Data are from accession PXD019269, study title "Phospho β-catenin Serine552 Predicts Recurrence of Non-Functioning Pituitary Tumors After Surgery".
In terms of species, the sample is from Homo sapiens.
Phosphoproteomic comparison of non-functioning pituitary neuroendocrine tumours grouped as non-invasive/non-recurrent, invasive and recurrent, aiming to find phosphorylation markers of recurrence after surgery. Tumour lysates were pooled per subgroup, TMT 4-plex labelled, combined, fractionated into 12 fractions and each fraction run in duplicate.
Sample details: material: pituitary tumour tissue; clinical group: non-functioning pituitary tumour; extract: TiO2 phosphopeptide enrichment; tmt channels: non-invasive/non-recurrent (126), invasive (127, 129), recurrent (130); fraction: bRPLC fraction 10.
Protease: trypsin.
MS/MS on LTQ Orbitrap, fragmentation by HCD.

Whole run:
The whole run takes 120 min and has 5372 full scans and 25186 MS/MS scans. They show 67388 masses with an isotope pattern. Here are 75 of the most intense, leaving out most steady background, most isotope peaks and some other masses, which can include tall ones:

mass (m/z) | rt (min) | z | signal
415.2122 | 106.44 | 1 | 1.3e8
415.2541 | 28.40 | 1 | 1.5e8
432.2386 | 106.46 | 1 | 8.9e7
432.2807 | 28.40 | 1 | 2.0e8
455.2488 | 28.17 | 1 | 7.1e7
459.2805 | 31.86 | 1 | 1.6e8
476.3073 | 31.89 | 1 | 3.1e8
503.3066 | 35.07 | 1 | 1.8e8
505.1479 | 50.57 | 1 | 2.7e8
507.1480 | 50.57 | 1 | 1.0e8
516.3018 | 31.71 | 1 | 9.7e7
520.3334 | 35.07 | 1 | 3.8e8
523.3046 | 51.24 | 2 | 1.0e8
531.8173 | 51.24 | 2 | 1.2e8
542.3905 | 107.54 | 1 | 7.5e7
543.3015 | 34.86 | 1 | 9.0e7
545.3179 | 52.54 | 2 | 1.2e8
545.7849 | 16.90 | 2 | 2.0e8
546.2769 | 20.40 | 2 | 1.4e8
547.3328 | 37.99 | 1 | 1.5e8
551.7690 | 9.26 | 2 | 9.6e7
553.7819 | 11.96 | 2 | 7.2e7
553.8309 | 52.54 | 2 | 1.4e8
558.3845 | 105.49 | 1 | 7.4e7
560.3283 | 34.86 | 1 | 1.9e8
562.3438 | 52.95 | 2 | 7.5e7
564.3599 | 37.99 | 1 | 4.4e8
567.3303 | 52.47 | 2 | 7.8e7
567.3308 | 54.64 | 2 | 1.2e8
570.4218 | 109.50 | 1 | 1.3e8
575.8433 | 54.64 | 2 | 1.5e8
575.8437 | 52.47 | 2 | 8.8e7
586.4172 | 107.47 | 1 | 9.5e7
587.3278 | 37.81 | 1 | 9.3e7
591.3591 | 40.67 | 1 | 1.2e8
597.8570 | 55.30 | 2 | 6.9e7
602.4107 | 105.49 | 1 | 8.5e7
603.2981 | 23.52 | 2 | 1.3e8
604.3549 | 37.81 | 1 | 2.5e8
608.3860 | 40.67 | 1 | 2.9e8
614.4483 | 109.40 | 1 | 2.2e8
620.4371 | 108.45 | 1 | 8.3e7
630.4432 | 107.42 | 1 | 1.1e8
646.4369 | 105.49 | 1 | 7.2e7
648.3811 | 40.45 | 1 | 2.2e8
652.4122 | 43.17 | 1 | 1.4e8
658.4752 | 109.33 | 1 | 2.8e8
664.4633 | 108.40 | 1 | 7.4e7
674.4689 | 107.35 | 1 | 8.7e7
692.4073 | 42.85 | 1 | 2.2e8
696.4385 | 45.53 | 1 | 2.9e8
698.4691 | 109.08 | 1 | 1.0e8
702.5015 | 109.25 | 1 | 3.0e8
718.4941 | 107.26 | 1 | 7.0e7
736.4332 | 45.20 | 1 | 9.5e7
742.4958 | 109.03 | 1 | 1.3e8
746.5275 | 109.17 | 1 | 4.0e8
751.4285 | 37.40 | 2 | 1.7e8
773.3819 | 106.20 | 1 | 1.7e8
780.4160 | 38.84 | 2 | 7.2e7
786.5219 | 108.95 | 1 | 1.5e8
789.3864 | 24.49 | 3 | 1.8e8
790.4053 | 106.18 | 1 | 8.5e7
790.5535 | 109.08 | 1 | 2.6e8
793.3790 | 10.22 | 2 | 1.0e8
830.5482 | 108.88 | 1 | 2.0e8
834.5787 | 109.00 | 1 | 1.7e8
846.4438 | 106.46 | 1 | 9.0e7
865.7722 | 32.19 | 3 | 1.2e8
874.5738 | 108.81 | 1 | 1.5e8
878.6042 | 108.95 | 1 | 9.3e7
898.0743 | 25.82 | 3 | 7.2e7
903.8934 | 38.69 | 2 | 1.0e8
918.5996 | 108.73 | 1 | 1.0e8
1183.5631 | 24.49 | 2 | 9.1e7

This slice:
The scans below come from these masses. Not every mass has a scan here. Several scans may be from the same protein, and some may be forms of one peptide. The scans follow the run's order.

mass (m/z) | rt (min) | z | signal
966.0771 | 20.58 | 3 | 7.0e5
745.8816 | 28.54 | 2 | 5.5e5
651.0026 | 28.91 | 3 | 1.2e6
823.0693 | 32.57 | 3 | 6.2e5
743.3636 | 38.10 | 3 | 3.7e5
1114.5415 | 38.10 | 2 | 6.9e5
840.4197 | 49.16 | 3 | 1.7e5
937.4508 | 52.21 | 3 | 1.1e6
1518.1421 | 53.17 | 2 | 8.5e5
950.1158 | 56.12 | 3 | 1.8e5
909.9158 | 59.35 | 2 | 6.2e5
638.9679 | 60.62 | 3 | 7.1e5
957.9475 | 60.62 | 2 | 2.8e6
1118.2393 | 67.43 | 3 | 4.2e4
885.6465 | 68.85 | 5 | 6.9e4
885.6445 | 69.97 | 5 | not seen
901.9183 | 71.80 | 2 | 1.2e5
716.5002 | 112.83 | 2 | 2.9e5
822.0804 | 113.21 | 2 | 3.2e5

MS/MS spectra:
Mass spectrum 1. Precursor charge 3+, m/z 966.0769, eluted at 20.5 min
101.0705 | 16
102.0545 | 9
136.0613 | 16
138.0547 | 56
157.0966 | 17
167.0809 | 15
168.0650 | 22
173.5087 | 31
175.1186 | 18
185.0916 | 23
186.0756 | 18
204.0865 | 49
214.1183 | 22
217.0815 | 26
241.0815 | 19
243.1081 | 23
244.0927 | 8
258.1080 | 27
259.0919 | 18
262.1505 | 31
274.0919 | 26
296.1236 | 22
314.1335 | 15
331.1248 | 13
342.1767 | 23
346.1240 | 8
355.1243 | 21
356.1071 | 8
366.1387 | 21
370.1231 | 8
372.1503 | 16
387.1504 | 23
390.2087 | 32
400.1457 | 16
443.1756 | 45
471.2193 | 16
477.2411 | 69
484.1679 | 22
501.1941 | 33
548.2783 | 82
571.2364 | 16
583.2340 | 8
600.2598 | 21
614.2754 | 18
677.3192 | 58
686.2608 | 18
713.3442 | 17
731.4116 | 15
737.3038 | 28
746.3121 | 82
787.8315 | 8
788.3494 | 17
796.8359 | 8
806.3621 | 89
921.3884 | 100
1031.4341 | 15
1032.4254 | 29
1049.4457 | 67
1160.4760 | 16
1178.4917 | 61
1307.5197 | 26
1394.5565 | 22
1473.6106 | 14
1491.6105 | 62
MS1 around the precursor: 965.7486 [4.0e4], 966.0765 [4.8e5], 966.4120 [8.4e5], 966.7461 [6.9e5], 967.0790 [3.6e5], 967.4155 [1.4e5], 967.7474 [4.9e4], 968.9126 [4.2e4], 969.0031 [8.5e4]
Proposed peptide: VNQEELSENSSSTPSEEQDEEASQSR - firm
Matched peaks:
* 101.0705 = immonium Q
* 102.0545 = immonium E
* 157.0966 = int PS-CO
* 167.0809 = int PS-H2O
* 175.1186 = y1
* 185.0916 = int PS
* 214.1183 = b2
* 217.0815 = int SE
* 241.0815 = int EE-H2O
* 243.1081 = int NQ
* 244.0927 = int EN
* 258.1080 = int QE
* 259.0919 = int EE
* 262.1505 = y2
* 296.1236 = int PSE-H2O
* 314.1335 = int PSE
* 331.1248 = int SEN
* 342.1767 = b3
* 346.1240 = int SEE
* 372.1503 = int NQE
* 387.1504 = int QEE
* 390.2087 = y3
* 443.1756 = int PSEE
* 471.2193 = b4
* 477.2411 = y4
* 501.1941 = int NQEE
* 548.2783 = y5
* 571.2364 = int PSEEQ
* 583.2340 = b5-NH3
* 600.2598 = b5
* 677.3192 = y6
* 686.2608 = int PSEEQD
* 713.3442 = b6
* 737.3038 = y13-H2O++
* 746.3121 = y13++
* 787.8315 = y14-H2O++
* 788.3494 = y7-H2O
* 796.8359 = y14++
* 806.3621 = y7
* 921.3884 = y8
* 1031.4341 = y9-H2O
* 1032.4254 = y9-NH3
* 1049.4457 = y9
* 1160.4760 = y10-H2O
* 1178.4917 = y10
* 1394.5565 = y12
* 1473.6106 = y13-H2O
* 1491.6105 = y13

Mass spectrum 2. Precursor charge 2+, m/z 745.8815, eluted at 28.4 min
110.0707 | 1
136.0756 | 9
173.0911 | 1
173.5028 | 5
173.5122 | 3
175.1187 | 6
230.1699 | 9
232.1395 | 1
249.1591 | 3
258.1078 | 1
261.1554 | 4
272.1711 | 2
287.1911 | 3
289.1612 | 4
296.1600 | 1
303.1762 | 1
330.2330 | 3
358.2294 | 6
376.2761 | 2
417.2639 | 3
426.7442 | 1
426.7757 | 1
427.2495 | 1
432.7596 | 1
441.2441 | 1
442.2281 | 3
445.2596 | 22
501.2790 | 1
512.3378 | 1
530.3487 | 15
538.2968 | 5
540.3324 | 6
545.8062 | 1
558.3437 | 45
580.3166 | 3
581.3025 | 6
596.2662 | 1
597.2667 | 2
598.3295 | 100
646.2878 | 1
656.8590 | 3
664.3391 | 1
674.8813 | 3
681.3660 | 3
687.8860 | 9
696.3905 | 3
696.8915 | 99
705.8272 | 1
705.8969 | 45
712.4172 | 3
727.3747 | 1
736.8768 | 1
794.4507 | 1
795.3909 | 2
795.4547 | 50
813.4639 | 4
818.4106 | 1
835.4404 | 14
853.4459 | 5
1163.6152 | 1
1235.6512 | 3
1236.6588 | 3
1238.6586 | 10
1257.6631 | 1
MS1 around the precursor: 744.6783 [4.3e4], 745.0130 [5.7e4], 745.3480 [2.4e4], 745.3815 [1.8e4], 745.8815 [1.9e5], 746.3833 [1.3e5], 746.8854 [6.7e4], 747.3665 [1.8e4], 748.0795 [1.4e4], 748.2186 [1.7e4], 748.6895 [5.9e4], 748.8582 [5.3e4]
Proposed peptide: (tmt)-GASIPGT(ph)PPTAGR - firm
Matched peaks:
* 173.0911 = int TA
* 175.1187 = y1
* 230.1699 = intact tag
* 232.1395 = y2
* 287.1911 = b1
* 296.1600 = int PPT
* 303.1762 = y3
* 330.2330 = a2
* 358.2294 = b2
* 417.2639 = a3
* 427.2495 = b3-H2O
* 445.2596 = b3
* 501.2790 = y5
* 530.3487 = a4
* 540.3324 = b4-H2O
* 558.3437 = b4
* 580.3166 = y6-H2O
* 581.3025 = y6-NH3
* 598.3295 = y6
* 681.3660 = y7-H3PO4
* 696.8915 = precursor-H3PO4++
* 712.4172 = b6
* 736.8768 = precursor-H2O++
* 795.4547 = b7-H3PO4
* 835.4404 = y9-H3PO4

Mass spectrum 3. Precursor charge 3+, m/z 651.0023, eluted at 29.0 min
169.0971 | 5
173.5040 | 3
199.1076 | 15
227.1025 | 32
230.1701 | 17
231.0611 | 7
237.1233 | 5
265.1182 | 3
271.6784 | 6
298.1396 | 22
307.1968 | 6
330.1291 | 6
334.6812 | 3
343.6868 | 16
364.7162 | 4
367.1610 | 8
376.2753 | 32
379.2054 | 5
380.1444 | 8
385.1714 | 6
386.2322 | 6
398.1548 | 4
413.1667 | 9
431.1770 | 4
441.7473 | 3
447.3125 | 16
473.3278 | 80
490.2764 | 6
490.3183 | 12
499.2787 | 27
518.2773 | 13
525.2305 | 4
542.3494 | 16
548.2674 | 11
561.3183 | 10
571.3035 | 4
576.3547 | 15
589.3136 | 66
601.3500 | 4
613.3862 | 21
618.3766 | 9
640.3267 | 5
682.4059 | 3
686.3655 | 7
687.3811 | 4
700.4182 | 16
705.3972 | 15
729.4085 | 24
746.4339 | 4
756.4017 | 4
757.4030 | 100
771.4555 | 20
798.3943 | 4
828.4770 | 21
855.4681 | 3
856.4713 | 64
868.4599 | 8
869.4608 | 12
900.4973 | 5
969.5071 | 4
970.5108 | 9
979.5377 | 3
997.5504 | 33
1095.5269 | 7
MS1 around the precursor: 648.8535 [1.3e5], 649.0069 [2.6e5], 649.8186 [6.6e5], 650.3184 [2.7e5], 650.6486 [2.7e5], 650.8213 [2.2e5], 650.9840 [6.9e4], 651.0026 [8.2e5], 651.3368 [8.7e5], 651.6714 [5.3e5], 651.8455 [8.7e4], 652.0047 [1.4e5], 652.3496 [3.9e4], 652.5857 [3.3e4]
Proposed peptide: (tmt)-GSGSAPAVPEASAS(ph)PK(tmt) - firm
Matched peaks:
* 169.0971 = int AP
* 199.1076 = int PE-CO
* 227.1025 = int PE
* 230.1701 = intact tag
* 271.6784 = y3-H3PO4++
* 298.1396 = int PEA
* 307.1968 = y4-H3PO4++
* 376.2753 = y1
* 385.1714 = int PEAS
* 386.2322 = y6-H3PO4++
* 473.3278 = y2
* 499.2787 = y8-H3PO4++
* 518.2773 = b4
* 542.3494 = y3-H3PO4
* 548.2674 = y8++
* 561.3183 = a5
* 571.3035 = b5-H2O
* 589.3136 = b5
* 613.3862 = y4-H3PO4
* 640.3267 = y3
* 686.3655 = b6
* 700.4182 = y5-H3PO4
* 729.4085 = a7
* 757.4030 = b7
* 771.4555 = y6-H3PO4
* 798.3943 = y5
* 828.4770 = a8
* 856.4713 = b8
* 900.4973 = y7-H3PO4
* 997.5504 = y8-H3PO4
* 1095.5269 = y8

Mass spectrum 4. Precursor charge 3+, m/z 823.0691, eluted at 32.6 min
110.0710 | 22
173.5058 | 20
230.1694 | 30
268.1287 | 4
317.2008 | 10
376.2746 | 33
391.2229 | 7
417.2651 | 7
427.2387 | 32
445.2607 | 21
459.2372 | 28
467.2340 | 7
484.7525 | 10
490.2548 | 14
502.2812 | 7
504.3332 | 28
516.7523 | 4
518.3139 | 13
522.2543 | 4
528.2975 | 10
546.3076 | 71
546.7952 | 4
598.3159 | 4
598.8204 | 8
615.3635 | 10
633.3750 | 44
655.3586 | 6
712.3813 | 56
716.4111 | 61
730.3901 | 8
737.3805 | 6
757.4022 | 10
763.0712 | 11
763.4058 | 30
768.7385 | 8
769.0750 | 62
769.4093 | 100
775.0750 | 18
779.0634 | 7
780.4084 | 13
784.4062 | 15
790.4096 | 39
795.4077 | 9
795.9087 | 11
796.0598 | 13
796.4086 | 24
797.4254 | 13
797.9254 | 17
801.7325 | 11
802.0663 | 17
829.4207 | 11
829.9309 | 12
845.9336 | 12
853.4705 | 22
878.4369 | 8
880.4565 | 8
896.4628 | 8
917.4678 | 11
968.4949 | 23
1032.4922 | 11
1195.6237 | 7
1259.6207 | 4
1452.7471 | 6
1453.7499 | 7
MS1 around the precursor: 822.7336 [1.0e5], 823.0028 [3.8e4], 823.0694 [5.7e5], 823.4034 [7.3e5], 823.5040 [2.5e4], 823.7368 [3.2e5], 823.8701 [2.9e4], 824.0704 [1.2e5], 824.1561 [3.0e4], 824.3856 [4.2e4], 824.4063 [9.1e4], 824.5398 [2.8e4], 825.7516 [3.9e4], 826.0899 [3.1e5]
Proposed peptide: (tmt)-SQTPS(ph)PSTLNIDHM(ox)EQK(tmt) - fair; (tmt)-SQTPSPS(ph)TLNIDHM(ox)EQK(tmt) - speculative
Matched peaks, taking the likeliest candidate:
* 110.0710 = immonium H
* 230.1694 = intact tag
* 317.2008 = b1
* 376.2746 = y1
* 417.2651 = a2
* 427.2387 = y5-CH4SO++
* 445.2607 = b2
* 459.2372 = y5++
* 484.7525 = y6-CH4SO++
* 504.3332 = y2
* 516.7523 = y6++
* 518.3139 = a3
* 528.2975 = b3-H2O
* 546.3076 = b3
* 615.3635 = y3-H2O
* 633.3750 = y3
* 712.3813 = b5-H3PO4
* 716.4111 = y4-CH4SO
* 737.3805 = y10++
* 780.4084 = y4
* 790.4096 = precursor-H3PO4+++
* 795.4077 = b13-H3PO4++
* 795.9087 = b13-H3PO4++ isotope
* 797.4254 = y12-CH4SO++
* 797.9254 = y12-CH4SO++ isotope
* 801.7325 = precursor-CH4SO+++
* 802.0663 = precursor-CH4SO+++ isotope
* 829.4207 = y12++
* 853.4705 = y5-CH4SO
* 896.4628 = b7-H3PO4
* 917.4678 = y5
* 968.4949 = y6-CH4SO
* 1032.4922 = y6
* 1195.6237 = y8-CH4SO
* 1259.6207 = y8
* 1452.7471 = b12-H3PO4
* 1453.7499 = b12-H3PO4 isotope

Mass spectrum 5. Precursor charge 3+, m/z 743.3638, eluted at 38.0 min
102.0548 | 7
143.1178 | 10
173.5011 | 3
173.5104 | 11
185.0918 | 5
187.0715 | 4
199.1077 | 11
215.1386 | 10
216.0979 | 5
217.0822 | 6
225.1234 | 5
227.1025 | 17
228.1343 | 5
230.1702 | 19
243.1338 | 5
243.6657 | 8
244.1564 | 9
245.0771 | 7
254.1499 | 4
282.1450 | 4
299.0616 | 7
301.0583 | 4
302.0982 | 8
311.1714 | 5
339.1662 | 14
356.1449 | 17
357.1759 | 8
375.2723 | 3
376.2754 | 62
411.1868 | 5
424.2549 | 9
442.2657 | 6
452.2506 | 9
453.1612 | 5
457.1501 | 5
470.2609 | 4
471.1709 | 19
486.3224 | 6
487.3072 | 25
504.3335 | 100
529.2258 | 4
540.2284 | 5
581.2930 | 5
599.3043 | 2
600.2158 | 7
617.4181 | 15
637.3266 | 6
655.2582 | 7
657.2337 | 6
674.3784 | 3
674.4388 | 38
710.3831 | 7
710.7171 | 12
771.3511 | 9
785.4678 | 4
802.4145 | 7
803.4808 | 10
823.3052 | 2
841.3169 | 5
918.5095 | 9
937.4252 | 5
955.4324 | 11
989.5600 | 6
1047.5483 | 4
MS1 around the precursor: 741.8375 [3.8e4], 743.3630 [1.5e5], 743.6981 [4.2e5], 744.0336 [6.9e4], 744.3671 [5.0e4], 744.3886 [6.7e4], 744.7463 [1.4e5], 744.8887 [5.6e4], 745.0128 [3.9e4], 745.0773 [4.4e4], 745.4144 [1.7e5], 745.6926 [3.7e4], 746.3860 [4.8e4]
Proposed peptide: ELGGLEGDPSPEEDEGIQK(tmt) - firm
Matched peaks:
* 102.0548 = a1
* 185.0918 = int PS
* 187.0715 = int EG
* 199.1077 = int PE-CO
* 215.1386 = a2
* 217.0822 = int ED-CO
* 225.1234 = b2-H2O
* 227.1025 = int PE
* 228.1343 = int LGG
* 230.1702 = intact tag
* 243.1338 = b2
* 244.1564 = y2-NH3++
* 245.0771 = int ED
* 282.1450 = b3-H2O
* 302.0982 = int EGD
* 339.1662 = b4-H2O
* 356.1449 = int PEE
* 357.1759 = b4
* 376.2754 = y1
* 411.1868 = int PSPE
* 442.2657 = a5
* 452.2506 = b5-H2O
* 470.2609 = b5
* 471.1709 = int PEED
* 486.3224 = y2-H2O
* 487.3072 = y2-NH3
* 504.3335 = y2
* 540.2284 = int PSPEE
* 581.2930 = b6-H2O
* 599.3043 = b6
* 600.2158 = int PEEDE
* 617.4181 = y3
* 637.3266 = y9++
* 655.2582 = int PSPEED
* 657.2337 = int PEEDEG
* 674.4388 = y4
* 771.3511 = b8
* 785.4678 = y5-H2O
* 803.4808 = y5
* 918.5095 = y6
* 937.4252 = b10-H2O
* 955.4324 = b10
* 1047.5483 = y7

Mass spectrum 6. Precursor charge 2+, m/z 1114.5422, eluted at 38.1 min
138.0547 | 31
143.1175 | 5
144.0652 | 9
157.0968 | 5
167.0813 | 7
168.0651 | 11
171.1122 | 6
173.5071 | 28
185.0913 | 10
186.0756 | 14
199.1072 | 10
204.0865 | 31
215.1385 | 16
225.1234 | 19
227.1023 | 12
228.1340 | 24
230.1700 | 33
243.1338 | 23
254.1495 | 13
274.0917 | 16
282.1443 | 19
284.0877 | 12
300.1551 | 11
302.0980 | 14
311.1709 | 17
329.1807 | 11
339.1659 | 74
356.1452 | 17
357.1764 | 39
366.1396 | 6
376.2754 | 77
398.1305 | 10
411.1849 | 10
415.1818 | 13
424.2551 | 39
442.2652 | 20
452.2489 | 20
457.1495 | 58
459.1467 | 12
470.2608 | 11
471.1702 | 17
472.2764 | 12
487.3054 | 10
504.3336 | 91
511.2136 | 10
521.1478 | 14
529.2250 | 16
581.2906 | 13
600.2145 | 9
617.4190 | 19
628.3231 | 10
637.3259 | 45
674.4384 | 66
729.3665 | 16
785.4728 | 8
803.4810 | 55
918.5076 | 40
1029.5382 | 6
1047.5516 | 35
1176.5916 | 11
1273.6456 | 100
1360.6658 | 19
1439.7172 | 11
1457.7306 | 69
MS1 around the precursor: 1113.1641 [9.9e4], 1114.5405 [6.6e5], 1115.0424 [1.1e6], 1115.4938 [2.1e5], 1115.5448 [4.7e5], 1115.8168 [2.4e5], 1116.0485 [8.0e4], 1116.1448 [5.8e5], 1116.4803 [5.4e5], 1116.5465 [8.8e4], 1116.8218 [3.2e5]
The same neutral mass as scan 5, in a different charge state and at about the same time. Recurring here: scan 5's y1, y2, y3, y4, y5, y6, y7 and y9++.
Proposed peptide: ELGGLEGDPSPEEDEGIQK(tmt) - firm
Matched peaks:
* 143.1175 = int LG-CO
* 157.0968 = int PS-CO
* 167.0813 = int PS-H2O
* 171.1122 = int LG
* 185.0913 = int PS
* 199.1072 = int PE-CO
* 215.1385 = a2
* 225.1234 = b2-H2O
* 227.1023 = int PE
* 228.1340 = int LGG
* 230.1700 = intact tag
* 243.1338 = b2
* 282.1443 = b3-H2O
* 284.0877 = int EGD-H2O
* 300.1551 = b3
* 302.0980 = int EGD
* 329.1807 = a4
* 339.1659 = b4-H2O
* 356.1452 = int PEE
* 357.1764 = b4
* 376.2754 = y1
* 411.1849 = int PSPE
* 415.1818 = int LEGD
* 442.2652 = a5
* 452.2489 = b5-H2O
* 470.2608 = b5
* 471.1702 = int PEED
* 487.3054 = y2-NH3
* 504.3336 = y2
* 581.2906 = b6-H2O
* 600.2145 = int PEEDE
* 617.4190 = y3
* 628.3231 = y9-H2O++
* 637.3259 = y9++
* 674.4384 = y4
* 729.3665 = y11++
* 785.4728 = y5-H2O
* 803.4810 = y5
* 918.5076 = y6
* 1029.5382 = y7-H2O
* 1047.5516 = y7
* 1176.5916 = y8
* 1273.6456 = y9
* 1360.6658 = y10
* 1439.7172 = y11-H2O
* 1457.7306 = y11

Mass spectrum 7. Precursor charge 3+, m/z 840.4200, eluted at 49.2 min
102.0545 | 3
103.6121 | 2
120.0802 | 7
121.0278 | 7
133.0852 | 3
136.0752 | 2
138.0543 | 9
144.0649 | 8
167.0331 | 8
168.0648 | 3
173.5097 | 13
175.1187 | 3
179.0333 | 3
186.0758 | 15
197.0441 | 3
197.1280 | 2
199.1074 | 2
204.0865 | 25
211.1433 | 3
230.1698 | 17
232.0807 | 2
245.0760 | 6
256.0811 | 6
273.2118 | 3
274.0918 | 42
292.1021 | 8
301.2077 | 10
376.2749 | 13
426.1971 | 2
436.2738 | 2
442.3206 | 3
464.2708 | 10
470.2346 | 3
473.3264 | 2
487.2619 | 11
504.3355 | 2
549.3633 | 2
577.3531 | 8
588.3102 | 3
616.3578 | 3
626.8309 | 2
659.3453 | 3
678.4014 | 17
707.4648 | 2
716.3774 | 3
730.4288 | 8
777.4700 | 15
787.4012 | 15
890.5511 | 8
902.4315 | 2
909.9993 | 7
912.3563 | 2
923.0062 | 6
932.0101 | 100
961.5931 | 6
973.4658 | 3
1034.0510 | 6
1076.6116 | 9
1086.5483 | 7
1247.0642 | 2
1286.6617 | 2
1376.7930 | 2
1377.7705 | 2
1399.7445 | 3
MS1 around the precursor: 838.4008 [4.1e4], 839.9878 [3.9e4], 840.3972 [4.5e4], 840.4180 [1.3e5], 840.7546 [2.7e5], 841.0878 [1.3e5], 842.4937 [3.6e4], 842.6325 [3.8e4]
Proposed peptide: (tmt)-AYLTVLADQATPTNR + O-linked sugar of composition HexNAc1Hex1NeuAc1 (+656.228 Da) (site open) - good
Matched peaks:
* 136.0752 = immonium Y
* 138.0543 = HexNAc fragment
* 144.0649 = HexNAc fragment
* 168.0648 = HexNAc-2H2O
* 175.1187 = y1
* 186.0758 = HexNAc-H2O
* 199.1074 = int TP
* 204.0865 = HexNAc
* 230.1698 = intact tag
* 273.2118 = a1
* 274.0918 = NeuAc-H2O
* 292.1021 = NeuAc
* 301.2077 = b1
* 436.2738 = a2
* 464.2708 = b2
* 470.2346 = y4-NH3
* 487.2619 = y4
* 549.3633 = a3
* 577.3531 = b3
* 588.3102 = y5
* 659.3453 = y6
* 678.4014 = b4
* 777.4700 = b5
* 787.4012 = y7
* 890.5511 = b6
* 902.4315 = y8
* 932.0101 = Y0++
* 961.5931 = b7
* 973.4658 = y9
* 1076.6116 = b8
* 1086.5483 = y10
* 1286.6617 = y12
* 1399.7445 = y13

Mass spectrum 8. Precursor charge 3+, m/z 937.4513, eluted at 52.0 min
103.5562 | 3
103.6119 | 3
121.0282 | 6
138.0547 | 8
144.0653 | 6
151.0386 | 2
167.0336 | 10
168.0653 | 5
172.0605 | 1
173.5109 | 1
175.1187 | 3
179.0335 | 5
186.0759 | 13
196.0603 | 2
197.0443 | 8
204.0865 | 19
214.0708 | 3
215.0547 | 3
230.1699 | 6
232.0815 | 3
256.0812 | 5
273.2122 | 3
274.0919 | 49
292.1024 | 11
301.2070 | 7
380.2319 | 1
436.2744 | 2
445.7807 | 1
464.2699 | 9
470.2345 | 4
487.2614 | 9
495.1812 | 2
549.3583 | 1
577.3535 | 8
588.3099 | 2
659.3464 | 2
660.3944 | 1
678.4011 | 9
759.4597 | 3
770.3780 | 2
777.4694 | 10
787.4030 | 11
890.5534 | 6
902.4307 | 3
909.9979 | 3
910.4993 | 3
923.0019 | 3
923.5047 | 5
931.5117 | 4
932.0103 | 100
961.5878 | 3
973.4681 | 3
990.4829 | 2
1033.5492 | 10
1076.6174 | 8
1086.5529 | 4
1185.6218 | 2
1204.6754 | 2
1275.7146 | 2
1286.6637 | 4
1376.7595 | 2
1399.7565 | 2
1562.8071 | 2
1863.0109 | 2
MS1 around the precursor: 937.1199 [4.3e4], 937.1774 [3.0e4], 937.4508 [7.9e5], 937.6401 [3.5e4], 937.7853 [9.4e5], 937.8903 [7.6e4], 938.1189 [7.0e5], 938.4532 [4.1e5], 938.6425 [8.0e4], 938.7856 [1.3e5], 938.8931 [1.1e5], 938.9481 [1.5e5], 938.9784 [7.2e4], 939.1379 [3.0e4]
Proposed peptide: (tmt)-AYLTVLADQATPTNR + O-linked sugar of composition HexNAc1Hex1NeuAc2 (+947.323 Da) (site open) - good
Matched peaks:
* 138.0547 = HexNAc fragment
* 144.0653 = HexNAc fragment
* 168.0653 = HexNAc-2H2O
* 175.1187 = y1
* 186.0759 = HexNAc-H2O
* 204.0865 = HexNAc
* 230.1699 = intact tag
* 273.2122 = a1
* 274.0919 = NeuAc-H2O
* 292.1024 = NeuAc
* 301.2070 = b1
* 436.2744 = a2
* 464.2699 = b2
* 470.2345 = y4-NH3
* 487.2614 = y4
* 549.3583 = a3
* 577.3535 = b3
* 588.3099 = y5
* 659.3464 = y6
* 660.3944 = b4-H2O
* 678.4011 = b4
* 759.4597 = b5-H2O
* 770.3780 = y7-NH3
* 777.4694 = b5
* 787.4030 = y7
* 890.5534 = b6
* 902.4307 = y8
* 932.0103 = Y0++
* 961.5878 = b7
* 973.4681 = y9
* 1033.5492 = Y1++
* 1076.6174 = b8
* 1086.5529 = y10
* 1185.6218 = y11
* 1204.6754 = b9
* 1275.7146 = b10
* 1286.6637 = y12
* 1376.7595 = b11
* 1399.7565 = y13
* 1562.8071 = y14
* 1863.0109 = Y0

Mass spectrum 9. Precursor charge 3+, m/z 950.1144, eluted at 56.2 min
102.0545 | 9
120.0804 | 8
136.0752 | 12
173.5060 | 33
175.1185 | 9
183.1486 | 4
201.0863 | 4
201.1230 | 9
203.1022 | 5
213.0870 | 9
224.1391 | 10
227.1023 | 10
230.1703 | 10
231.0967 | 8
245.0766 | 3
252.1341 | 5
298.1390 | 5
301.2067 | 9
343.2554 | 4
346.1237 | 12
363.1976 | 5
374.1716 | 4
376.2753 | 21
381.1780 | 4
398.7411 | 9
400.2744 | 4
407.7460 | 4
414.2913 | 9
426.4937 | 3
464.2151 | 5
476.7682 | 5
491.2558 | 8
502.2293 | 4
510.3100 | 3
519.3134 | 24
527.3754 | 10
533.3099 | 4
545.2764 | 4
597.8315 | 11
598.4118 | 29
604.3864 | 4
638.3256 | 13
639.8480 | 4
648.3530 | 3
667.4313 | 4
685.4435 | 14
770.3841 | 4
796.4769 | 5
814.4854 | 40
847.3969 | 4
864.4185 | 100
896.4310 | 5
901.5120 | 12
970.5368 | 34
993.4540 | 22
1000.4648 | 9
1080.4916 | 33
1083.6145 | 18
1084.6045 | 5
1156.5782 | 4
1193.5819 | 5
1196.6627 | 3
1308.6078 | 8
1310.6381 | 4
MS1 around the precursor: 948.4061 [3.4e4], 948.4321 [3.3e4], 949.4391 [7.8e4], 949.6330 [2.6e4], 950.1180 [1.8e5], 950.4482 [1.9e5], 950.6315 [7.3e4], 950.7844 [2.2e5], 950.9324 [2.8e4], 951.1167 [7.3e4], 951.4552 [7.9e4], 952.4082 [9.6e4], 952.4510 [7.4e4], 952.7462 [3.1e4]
Proposed peptide: (tmt)-AILASESS(ph)IETEDLSEPEFQSTR - good; (tmt)-AILASESSIET(ph)EDLSEPEFQSTR - speculative
Matched peaks, taking the likeliest candidate:
* 102.0545 = immonium E
* 120.0804 = immonium F
* 175.1185 = y1
* 201.1230 = int LS
* 203.1022 = int ET-CO
* 213.0870 = int ET-H2O
* 227.1023 = int EP
* 230.1703 = intact tag
* 231.0967 = int ET
* 245.0766 = int ED
* 301.2067 = b1
* 346.1237 = int TED
* 363.1976 = y3
* 374.1716 = int PEF
* 414.2913 = b2
* 464.2151 = int FQST
* 491.2558 = y4
* 502.2293 = int PEFQ
* 527.3754 = b3
* 598.4118 = b4
* 638.3256 = y5
* 667.4313 = b5-H2O
* 685.4435 = b5
* 796.4769 = b6-H2O
* 814.4854 = b6
* 847.3969 = y7-NH3
* 864.4185 = y7
* 901.5120 = b7
* 970.5368 = b8-H3PO4
* 993.4540 = y8
* 1080.4916 = y9
* 1083.6145 = b9-H3PO4
* 1193.5819 = y10
* 1308.6078 = y11
* 1310.6381 = b10

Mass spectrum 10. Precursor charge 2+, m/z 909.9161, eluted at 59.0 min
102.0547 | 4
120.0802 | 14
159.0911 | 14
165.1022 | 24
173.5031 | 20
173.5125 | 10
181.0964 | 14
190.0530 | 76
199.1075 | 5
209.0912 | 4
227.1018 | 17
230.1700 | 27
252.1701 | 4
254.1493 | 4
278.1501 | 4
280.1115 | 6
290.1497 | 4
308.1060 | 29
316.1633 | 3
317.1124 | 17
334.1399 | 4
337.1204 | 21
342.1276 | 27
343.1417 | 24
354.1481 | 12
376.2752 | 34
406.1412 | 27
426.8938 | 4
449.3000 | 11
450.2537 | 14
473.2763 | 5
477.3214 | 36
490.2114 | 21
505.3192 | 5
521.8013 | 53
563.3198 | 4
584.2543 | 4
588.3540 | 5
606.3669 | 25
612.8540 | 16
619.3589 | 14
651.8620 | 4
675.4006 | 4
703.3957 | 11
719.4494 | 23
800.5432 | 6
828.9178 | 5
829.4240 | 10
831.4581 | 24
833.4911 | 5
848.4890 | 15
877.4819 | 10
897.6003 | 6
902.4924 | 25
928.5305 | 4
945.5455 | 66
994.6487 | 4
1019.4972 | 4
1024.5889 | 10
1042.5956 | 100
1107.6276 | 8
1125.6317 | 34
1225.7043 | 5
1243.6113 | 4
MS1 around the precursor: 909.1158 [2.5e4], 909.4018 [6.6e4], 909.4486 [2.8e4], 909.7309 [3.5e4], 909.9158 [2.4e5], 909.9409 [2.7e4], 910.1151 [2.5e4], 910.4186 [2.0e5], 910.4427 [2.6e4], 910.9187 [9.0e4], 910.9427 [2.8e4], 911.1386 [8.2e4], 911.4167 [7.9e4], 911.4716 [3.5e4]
Proposed peptide: (ac)-M(ox)FC(cam)VT(ph)PPELETK(tmt) - firm
Matched peaks:
* 102.0547 = immonium E
* 120.0802 = immonium F
* 190.0530 = b1
* 199.1075 = int PE-CO
* 209.0912 = int PE-H2O
* 227.1018 = int PE
* 230.1700 = intact tag
* 280.1115 = int FC(cam)-CO
* 308.1060 = int FC(cam)
* 337.1204 = b2
* 376.2752 = y1
* 473.2763 = y6++
* 477.3214 = y2
* 521.8013 = y7++
* 563.3198 = y8-H3PO4++
* 588.3540 = y3-H2O
* 606.3669 = y3
* 612.8540 = y9-H3PO4++
* 719.4494 = y4
* 831.4581 = y5-NH3
* 848.4890 = y5
* 945.5455 = y6
* 1024.5889 = y7-H2O
* 1042.5956 = y7
* 1125.6317 = y8-H3PO4

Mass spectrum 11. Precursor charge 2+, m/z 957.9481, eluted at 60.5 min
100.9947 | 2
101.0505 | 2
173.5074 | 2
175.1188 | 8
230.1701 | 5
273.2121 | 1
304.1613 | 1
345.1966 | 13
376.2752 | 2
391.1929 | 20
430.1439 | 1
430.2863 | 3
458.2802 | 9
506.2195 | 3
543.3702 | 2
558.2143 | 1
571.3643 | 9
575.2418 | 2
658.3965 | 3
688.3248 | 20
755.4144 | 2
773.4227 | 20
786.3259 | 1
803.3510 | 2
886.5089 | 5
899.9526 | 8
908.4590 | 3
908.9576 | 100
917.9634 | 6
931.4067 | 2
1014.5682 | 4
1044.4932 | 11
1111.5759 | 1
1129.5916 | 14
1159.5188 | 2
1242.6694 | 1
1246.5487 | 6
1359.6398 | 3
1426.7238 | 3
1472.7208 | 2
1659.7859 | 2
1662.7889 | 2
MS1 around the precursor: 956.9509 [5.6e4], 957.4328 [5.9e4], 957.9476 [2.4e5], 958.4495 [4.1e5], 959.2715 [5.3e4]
Proposed peptide: (tmt)-DLLSDLQDIS(ph)DSER - firm
Matched peaks:
* 175.1188 = y1
* 230.1701 = intact tag
* 304.1613 = y2
* 345.1966 = b1
* 391.1929 = y3
* 430.2863 = a2
* 458.2802 = b2
* 506.2195 = y4
* 543.3702 = a3
* 571.3643 = b3
* 575.2418 = y5-H3PO4
* 658.3965 = b4
* 688.3248 = y6-H3PO4
* 755.4144 = b5-H2O
* 773.4227 = b5
* 803.3510 = y7-H3PO4
* 886.5089 = b6
* 908.9576 = precursor-H3PO4++
* 931.4067 = y8-H3PO4
* 1014.5682 = b7
* 1044.4932 = y9-H3PO4
* 1111.5759 = b8-H2O
* 1129.5916 = b8
* 1159.5188 = y10-H3PO4
* 1242.6694 = b9
* 1246.5487 = y11-H3PO4
* 1359.6398 = y12-H3PO4
* 1426.7238 = b11-H3PO4
* 1472.7208 = y13-H3PO4

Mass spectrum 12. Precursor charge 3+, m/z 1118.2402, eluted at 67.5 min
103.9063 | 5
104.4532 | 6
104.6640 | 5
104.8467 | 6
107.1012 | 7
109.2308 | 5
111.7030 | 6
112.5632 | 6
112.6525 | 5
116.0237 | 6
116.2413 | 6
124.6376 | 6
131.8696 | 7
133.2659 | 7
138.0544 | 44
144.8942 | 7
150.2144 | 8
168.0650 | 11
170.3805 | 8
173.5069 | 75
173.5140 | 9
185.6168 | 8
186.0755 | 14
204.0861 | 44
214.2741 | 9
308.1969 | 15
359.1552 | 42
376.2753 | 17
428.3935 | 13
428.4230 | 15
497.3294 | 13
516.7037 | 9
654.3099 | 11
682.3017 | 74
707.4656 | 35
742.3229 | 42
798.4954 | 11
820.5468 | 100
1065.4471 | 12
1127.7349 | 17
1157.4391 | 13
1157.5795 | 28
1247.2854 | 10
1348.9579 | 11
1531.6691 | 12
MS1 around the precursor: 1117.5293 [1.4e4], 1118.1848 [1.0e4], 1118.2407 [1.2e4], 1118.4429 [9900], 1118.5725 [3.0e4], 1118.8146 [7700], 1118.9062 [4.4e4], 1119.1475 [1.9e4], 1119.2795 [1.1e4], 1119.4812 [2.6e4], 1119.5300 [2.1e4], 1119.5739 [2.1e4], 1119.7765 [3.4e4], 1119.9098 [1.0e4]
Proposed peptide: (tmt)-APVPLLPPLPPPPPEPESSEDPTSPPEPQD - tentative
Matched peaks:
* 308.1969 = int LPP
* 359.1552 = y3
* 497.3294 = b3
* 682.3017 = y6
* 707.4656 = b5
* 820.5468 = b6
* 1127.7349 = b9

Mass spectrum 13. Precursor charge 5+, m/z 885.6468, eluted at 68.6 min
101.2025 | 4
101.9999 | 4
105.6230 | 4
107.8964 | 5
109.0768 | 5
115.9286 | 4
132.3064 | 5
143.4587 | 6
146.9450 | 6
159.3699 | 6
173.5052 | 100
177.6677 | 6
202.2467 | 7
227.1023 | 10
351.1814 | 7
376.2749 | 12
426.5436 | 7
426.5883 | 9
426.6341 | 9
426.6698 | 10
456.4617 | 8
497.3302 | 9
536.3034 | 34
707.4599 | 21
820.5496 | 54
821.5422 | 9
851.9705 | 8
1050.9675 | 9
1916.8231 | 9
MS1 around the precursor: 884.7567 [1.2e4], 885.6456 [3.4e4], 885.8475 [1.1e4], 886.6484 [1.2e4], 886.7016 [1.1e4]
Proposed peptide: (tmt)-APVPLLPPLPPPPPEPESSEDPTS(ph)PPEPQDLSSSVC(cam)K(tmt) picked at isotope +1 - speculative; (tmt)-APVPLLPPLPPPPPEPESSEDPTSPPEPQDLSSS(ph)VC(cam)K(tmt) picked at isotope +1 - speculative; (tmt)-APVPLLPPLPPPPPEPESSEDPTSPPEPQDLSS(ph)SVC(cam)K(tmt) picked at isotope +1 - speculative; (tmt)-APVPLLPPLPPPPPEPESSEDPTSPPEPQDLS(ph)SSVC(cam)K(tmt) picked at isotope +1 - speculative
Matched peaks, taking the likeliest candidate:
* 376.2749 = y1
* 497.3302 = b3
* 536.3034 = y2
* 707.4599 = b5
* 820.5496 = b6

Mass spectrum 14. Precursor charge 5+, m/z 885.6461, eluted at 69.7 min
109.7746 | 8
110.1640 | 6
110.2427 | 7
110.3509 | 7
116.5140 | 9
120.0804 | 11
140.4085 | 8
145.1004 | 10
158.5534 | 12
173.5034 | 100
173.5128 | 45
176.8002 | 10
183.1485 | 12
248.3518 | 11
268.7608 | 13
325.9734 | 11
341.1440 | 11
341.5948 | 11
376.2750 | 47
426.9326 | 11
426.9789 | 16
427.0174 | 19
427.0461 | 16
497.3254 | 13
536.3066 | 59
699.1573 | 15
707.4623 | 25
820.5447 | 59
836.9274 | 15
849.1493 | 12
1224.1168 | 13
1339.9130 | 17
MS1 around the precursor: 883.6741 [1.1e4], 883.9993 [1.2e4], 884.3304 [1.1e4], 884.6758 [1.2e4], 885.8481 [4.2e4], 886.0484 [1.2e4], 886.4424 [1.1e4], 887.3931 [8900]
Proposed peptide: (tmt)-APVPLLPPLPPPPPEPESSEDPTS(ph)PPEPQDLSSSVC(cam)K(tmt) picked at isotope +1 - speculative; (tmt)-APVPLLPPLPPPPPEPESSEDPTSPPEPQDLSS(ph)SVC(cam)K(tmt) picked at isotope +1 - speculative; (tmt)-APVPLLPPLPPPPPEPESSEDPTSPPEPQDLSSS(ph)VC(cam)K(tmt) picked at isotope +1 - speculative; (tmt)-APVPLLPPLPPPPPEPESSEDPTSPPEPQDLS(ph)SSVC(cam)K(tmt) picked at isotope +1 - speculative
Matched peaks, taking the likeliest candidate:
* 341.1440 = int PQD
* 376.2750 = y1
* 497.3254 = b3
* 536.3066 = y2
* 707.4623 = b5
* 820.5447 = b6
* 836.9274 = y13++

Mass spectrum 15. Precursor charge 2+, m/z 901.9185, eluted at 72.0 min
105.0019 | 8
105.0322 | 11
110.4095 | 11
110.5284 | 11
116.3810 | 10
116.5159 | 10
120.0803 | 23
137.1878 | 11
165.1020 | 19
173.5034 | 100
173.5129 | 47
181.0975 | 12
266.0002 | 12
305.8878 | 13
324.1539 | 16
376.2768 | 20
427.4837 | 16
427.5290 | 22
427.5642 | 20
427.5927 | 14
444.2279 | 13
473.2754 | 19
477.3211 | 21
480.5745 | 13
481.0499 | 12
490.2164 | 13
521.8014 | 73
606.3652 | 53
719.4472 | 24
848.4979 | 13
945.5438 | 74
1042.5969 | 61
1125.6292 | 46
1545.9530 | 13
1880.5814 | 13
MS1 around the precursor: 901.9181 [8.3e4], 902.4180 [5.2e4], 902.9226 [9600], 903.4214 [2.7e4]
Against scan 10, this peptide measures about 16.00 Da lighter. Recurring here: scan 10's y2, y3, y4, y5, y6, y6++, y7 and y7++.
Proposed peptide: (ac)-MFC(cam)VT(ph)PPELETK(tmt) - firm
Matched peaks:
* 120.0803 = immonium F
* 324.1539 = int PPE
* 376.2768 = y1
* 473.2754 = y6++
* 477.3211 = y2
* 521.8014 = y7++
* 606.3652 = y3
* 719.4472 = y4
* 848.4979 = y5
* 945.5438 = y6
* 1042.5969 = y7
* 1125.6292 = y8-H3PO4

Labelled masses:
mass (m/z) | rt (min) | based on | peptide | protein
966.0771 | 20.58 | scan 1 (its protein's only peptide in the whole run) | VNQEELSENSSSTPSEEQDEEASQSR | SPATA13 (rests on one peptide)
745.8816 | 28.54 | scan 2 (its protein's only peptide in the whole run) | (tmt)-GASIPGT(ph)PPTAGR | GPR149 (rests on one peptide)
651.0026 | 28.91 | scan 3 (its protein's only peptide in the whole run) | (tmt)-GSGSAPAVPEASAS(ph)PK(tmt) | MECP2 (rests on one peptide)
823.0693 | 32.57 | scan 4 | (tmt)-SQTPS(ph)PSTLNIDHM(ox)EQK(tmt) (site uncertain) | RALGAPA1
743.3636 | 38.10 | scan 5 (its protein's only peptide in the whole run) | ELGGLEGDPSPEEDEGIQK(tmt) | CNPY3 (rests on one peptide)
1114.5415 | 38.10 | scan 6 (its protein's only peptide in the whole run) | ELGGLEGDPSPEEDEGIQK(tmt) | CNPY3 (rests on one peptide)
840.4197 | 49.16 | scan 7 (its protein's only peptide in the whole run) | (tmt)-AYLTVLADQATPTNR plus O-linked sugar of composition HexNAc1Hex1NeuAc1 (+656.228 Da), site not determined | NFASC (rests on one peptide)
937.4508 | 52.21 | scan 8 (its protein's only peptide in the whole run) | (tmt)-AYLTVLADQATPTNR plus O-linked sugar of composition HexNAc1Hex1NeuAc2 (+947.323 Da), site not determined | NFASC (rests on one peptide)
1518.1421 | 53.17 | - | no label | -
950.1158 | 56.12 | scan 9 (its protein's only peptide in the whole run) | (tmt)-AILASESS(ph)IETEDLSEPEFQSTR (site uncertain) | SZT2 (rests on one peptide)
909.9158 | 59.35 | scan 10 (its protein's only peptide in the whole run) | (ac)-M(ox)FC(cam)VT(ph)PPELETK(tmt) | PRPSAP2 (rests on one peptide)
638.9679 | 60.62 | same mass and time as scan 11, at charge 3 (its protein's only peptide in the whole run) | (tmt)-DLLSDLQDIS(ph)DSER | CDK11A (or a close relative) (rests on one peptide)
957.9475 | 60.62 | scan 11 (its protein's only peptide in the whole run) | (tmt)-DLLSDLQDIS(ph)DSER | CDK11A (or a close relative) (rests on one peptide)
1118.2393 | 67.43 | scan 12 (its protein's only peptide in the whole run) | (tmt)-APVPLLPPLPPPPPEPESSEDPTSPPEPQD (uncertain) | MECP2, if the peptide is right (rests on one peptide)
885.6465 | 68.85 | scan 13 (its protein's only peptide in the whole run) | (tmt)-APVPLLPPLPPPPPEPESSEDPTS(ph)PPEPQDLSSSVC(cam)K(tmt) picked at isotope +1 (only a guess) | MECP2, if the peptide is right (rests on one peptide)
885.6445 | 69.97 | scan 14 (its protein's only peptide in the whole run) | (tmt)-APVPLLPPLPPPPPEPESSEDPTS(ph)PPEPQDLSSSVC(cam)K(tmt) picked at isotope +1 (only a guess) | MECP2, if the peptide is right (rests on one peptide)
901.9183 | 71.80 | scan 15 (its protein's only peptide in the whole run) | (ac)-MFC(cam)VT(ph)PPELETK(tmt) | PRPSAP2 (rests on one peptide)
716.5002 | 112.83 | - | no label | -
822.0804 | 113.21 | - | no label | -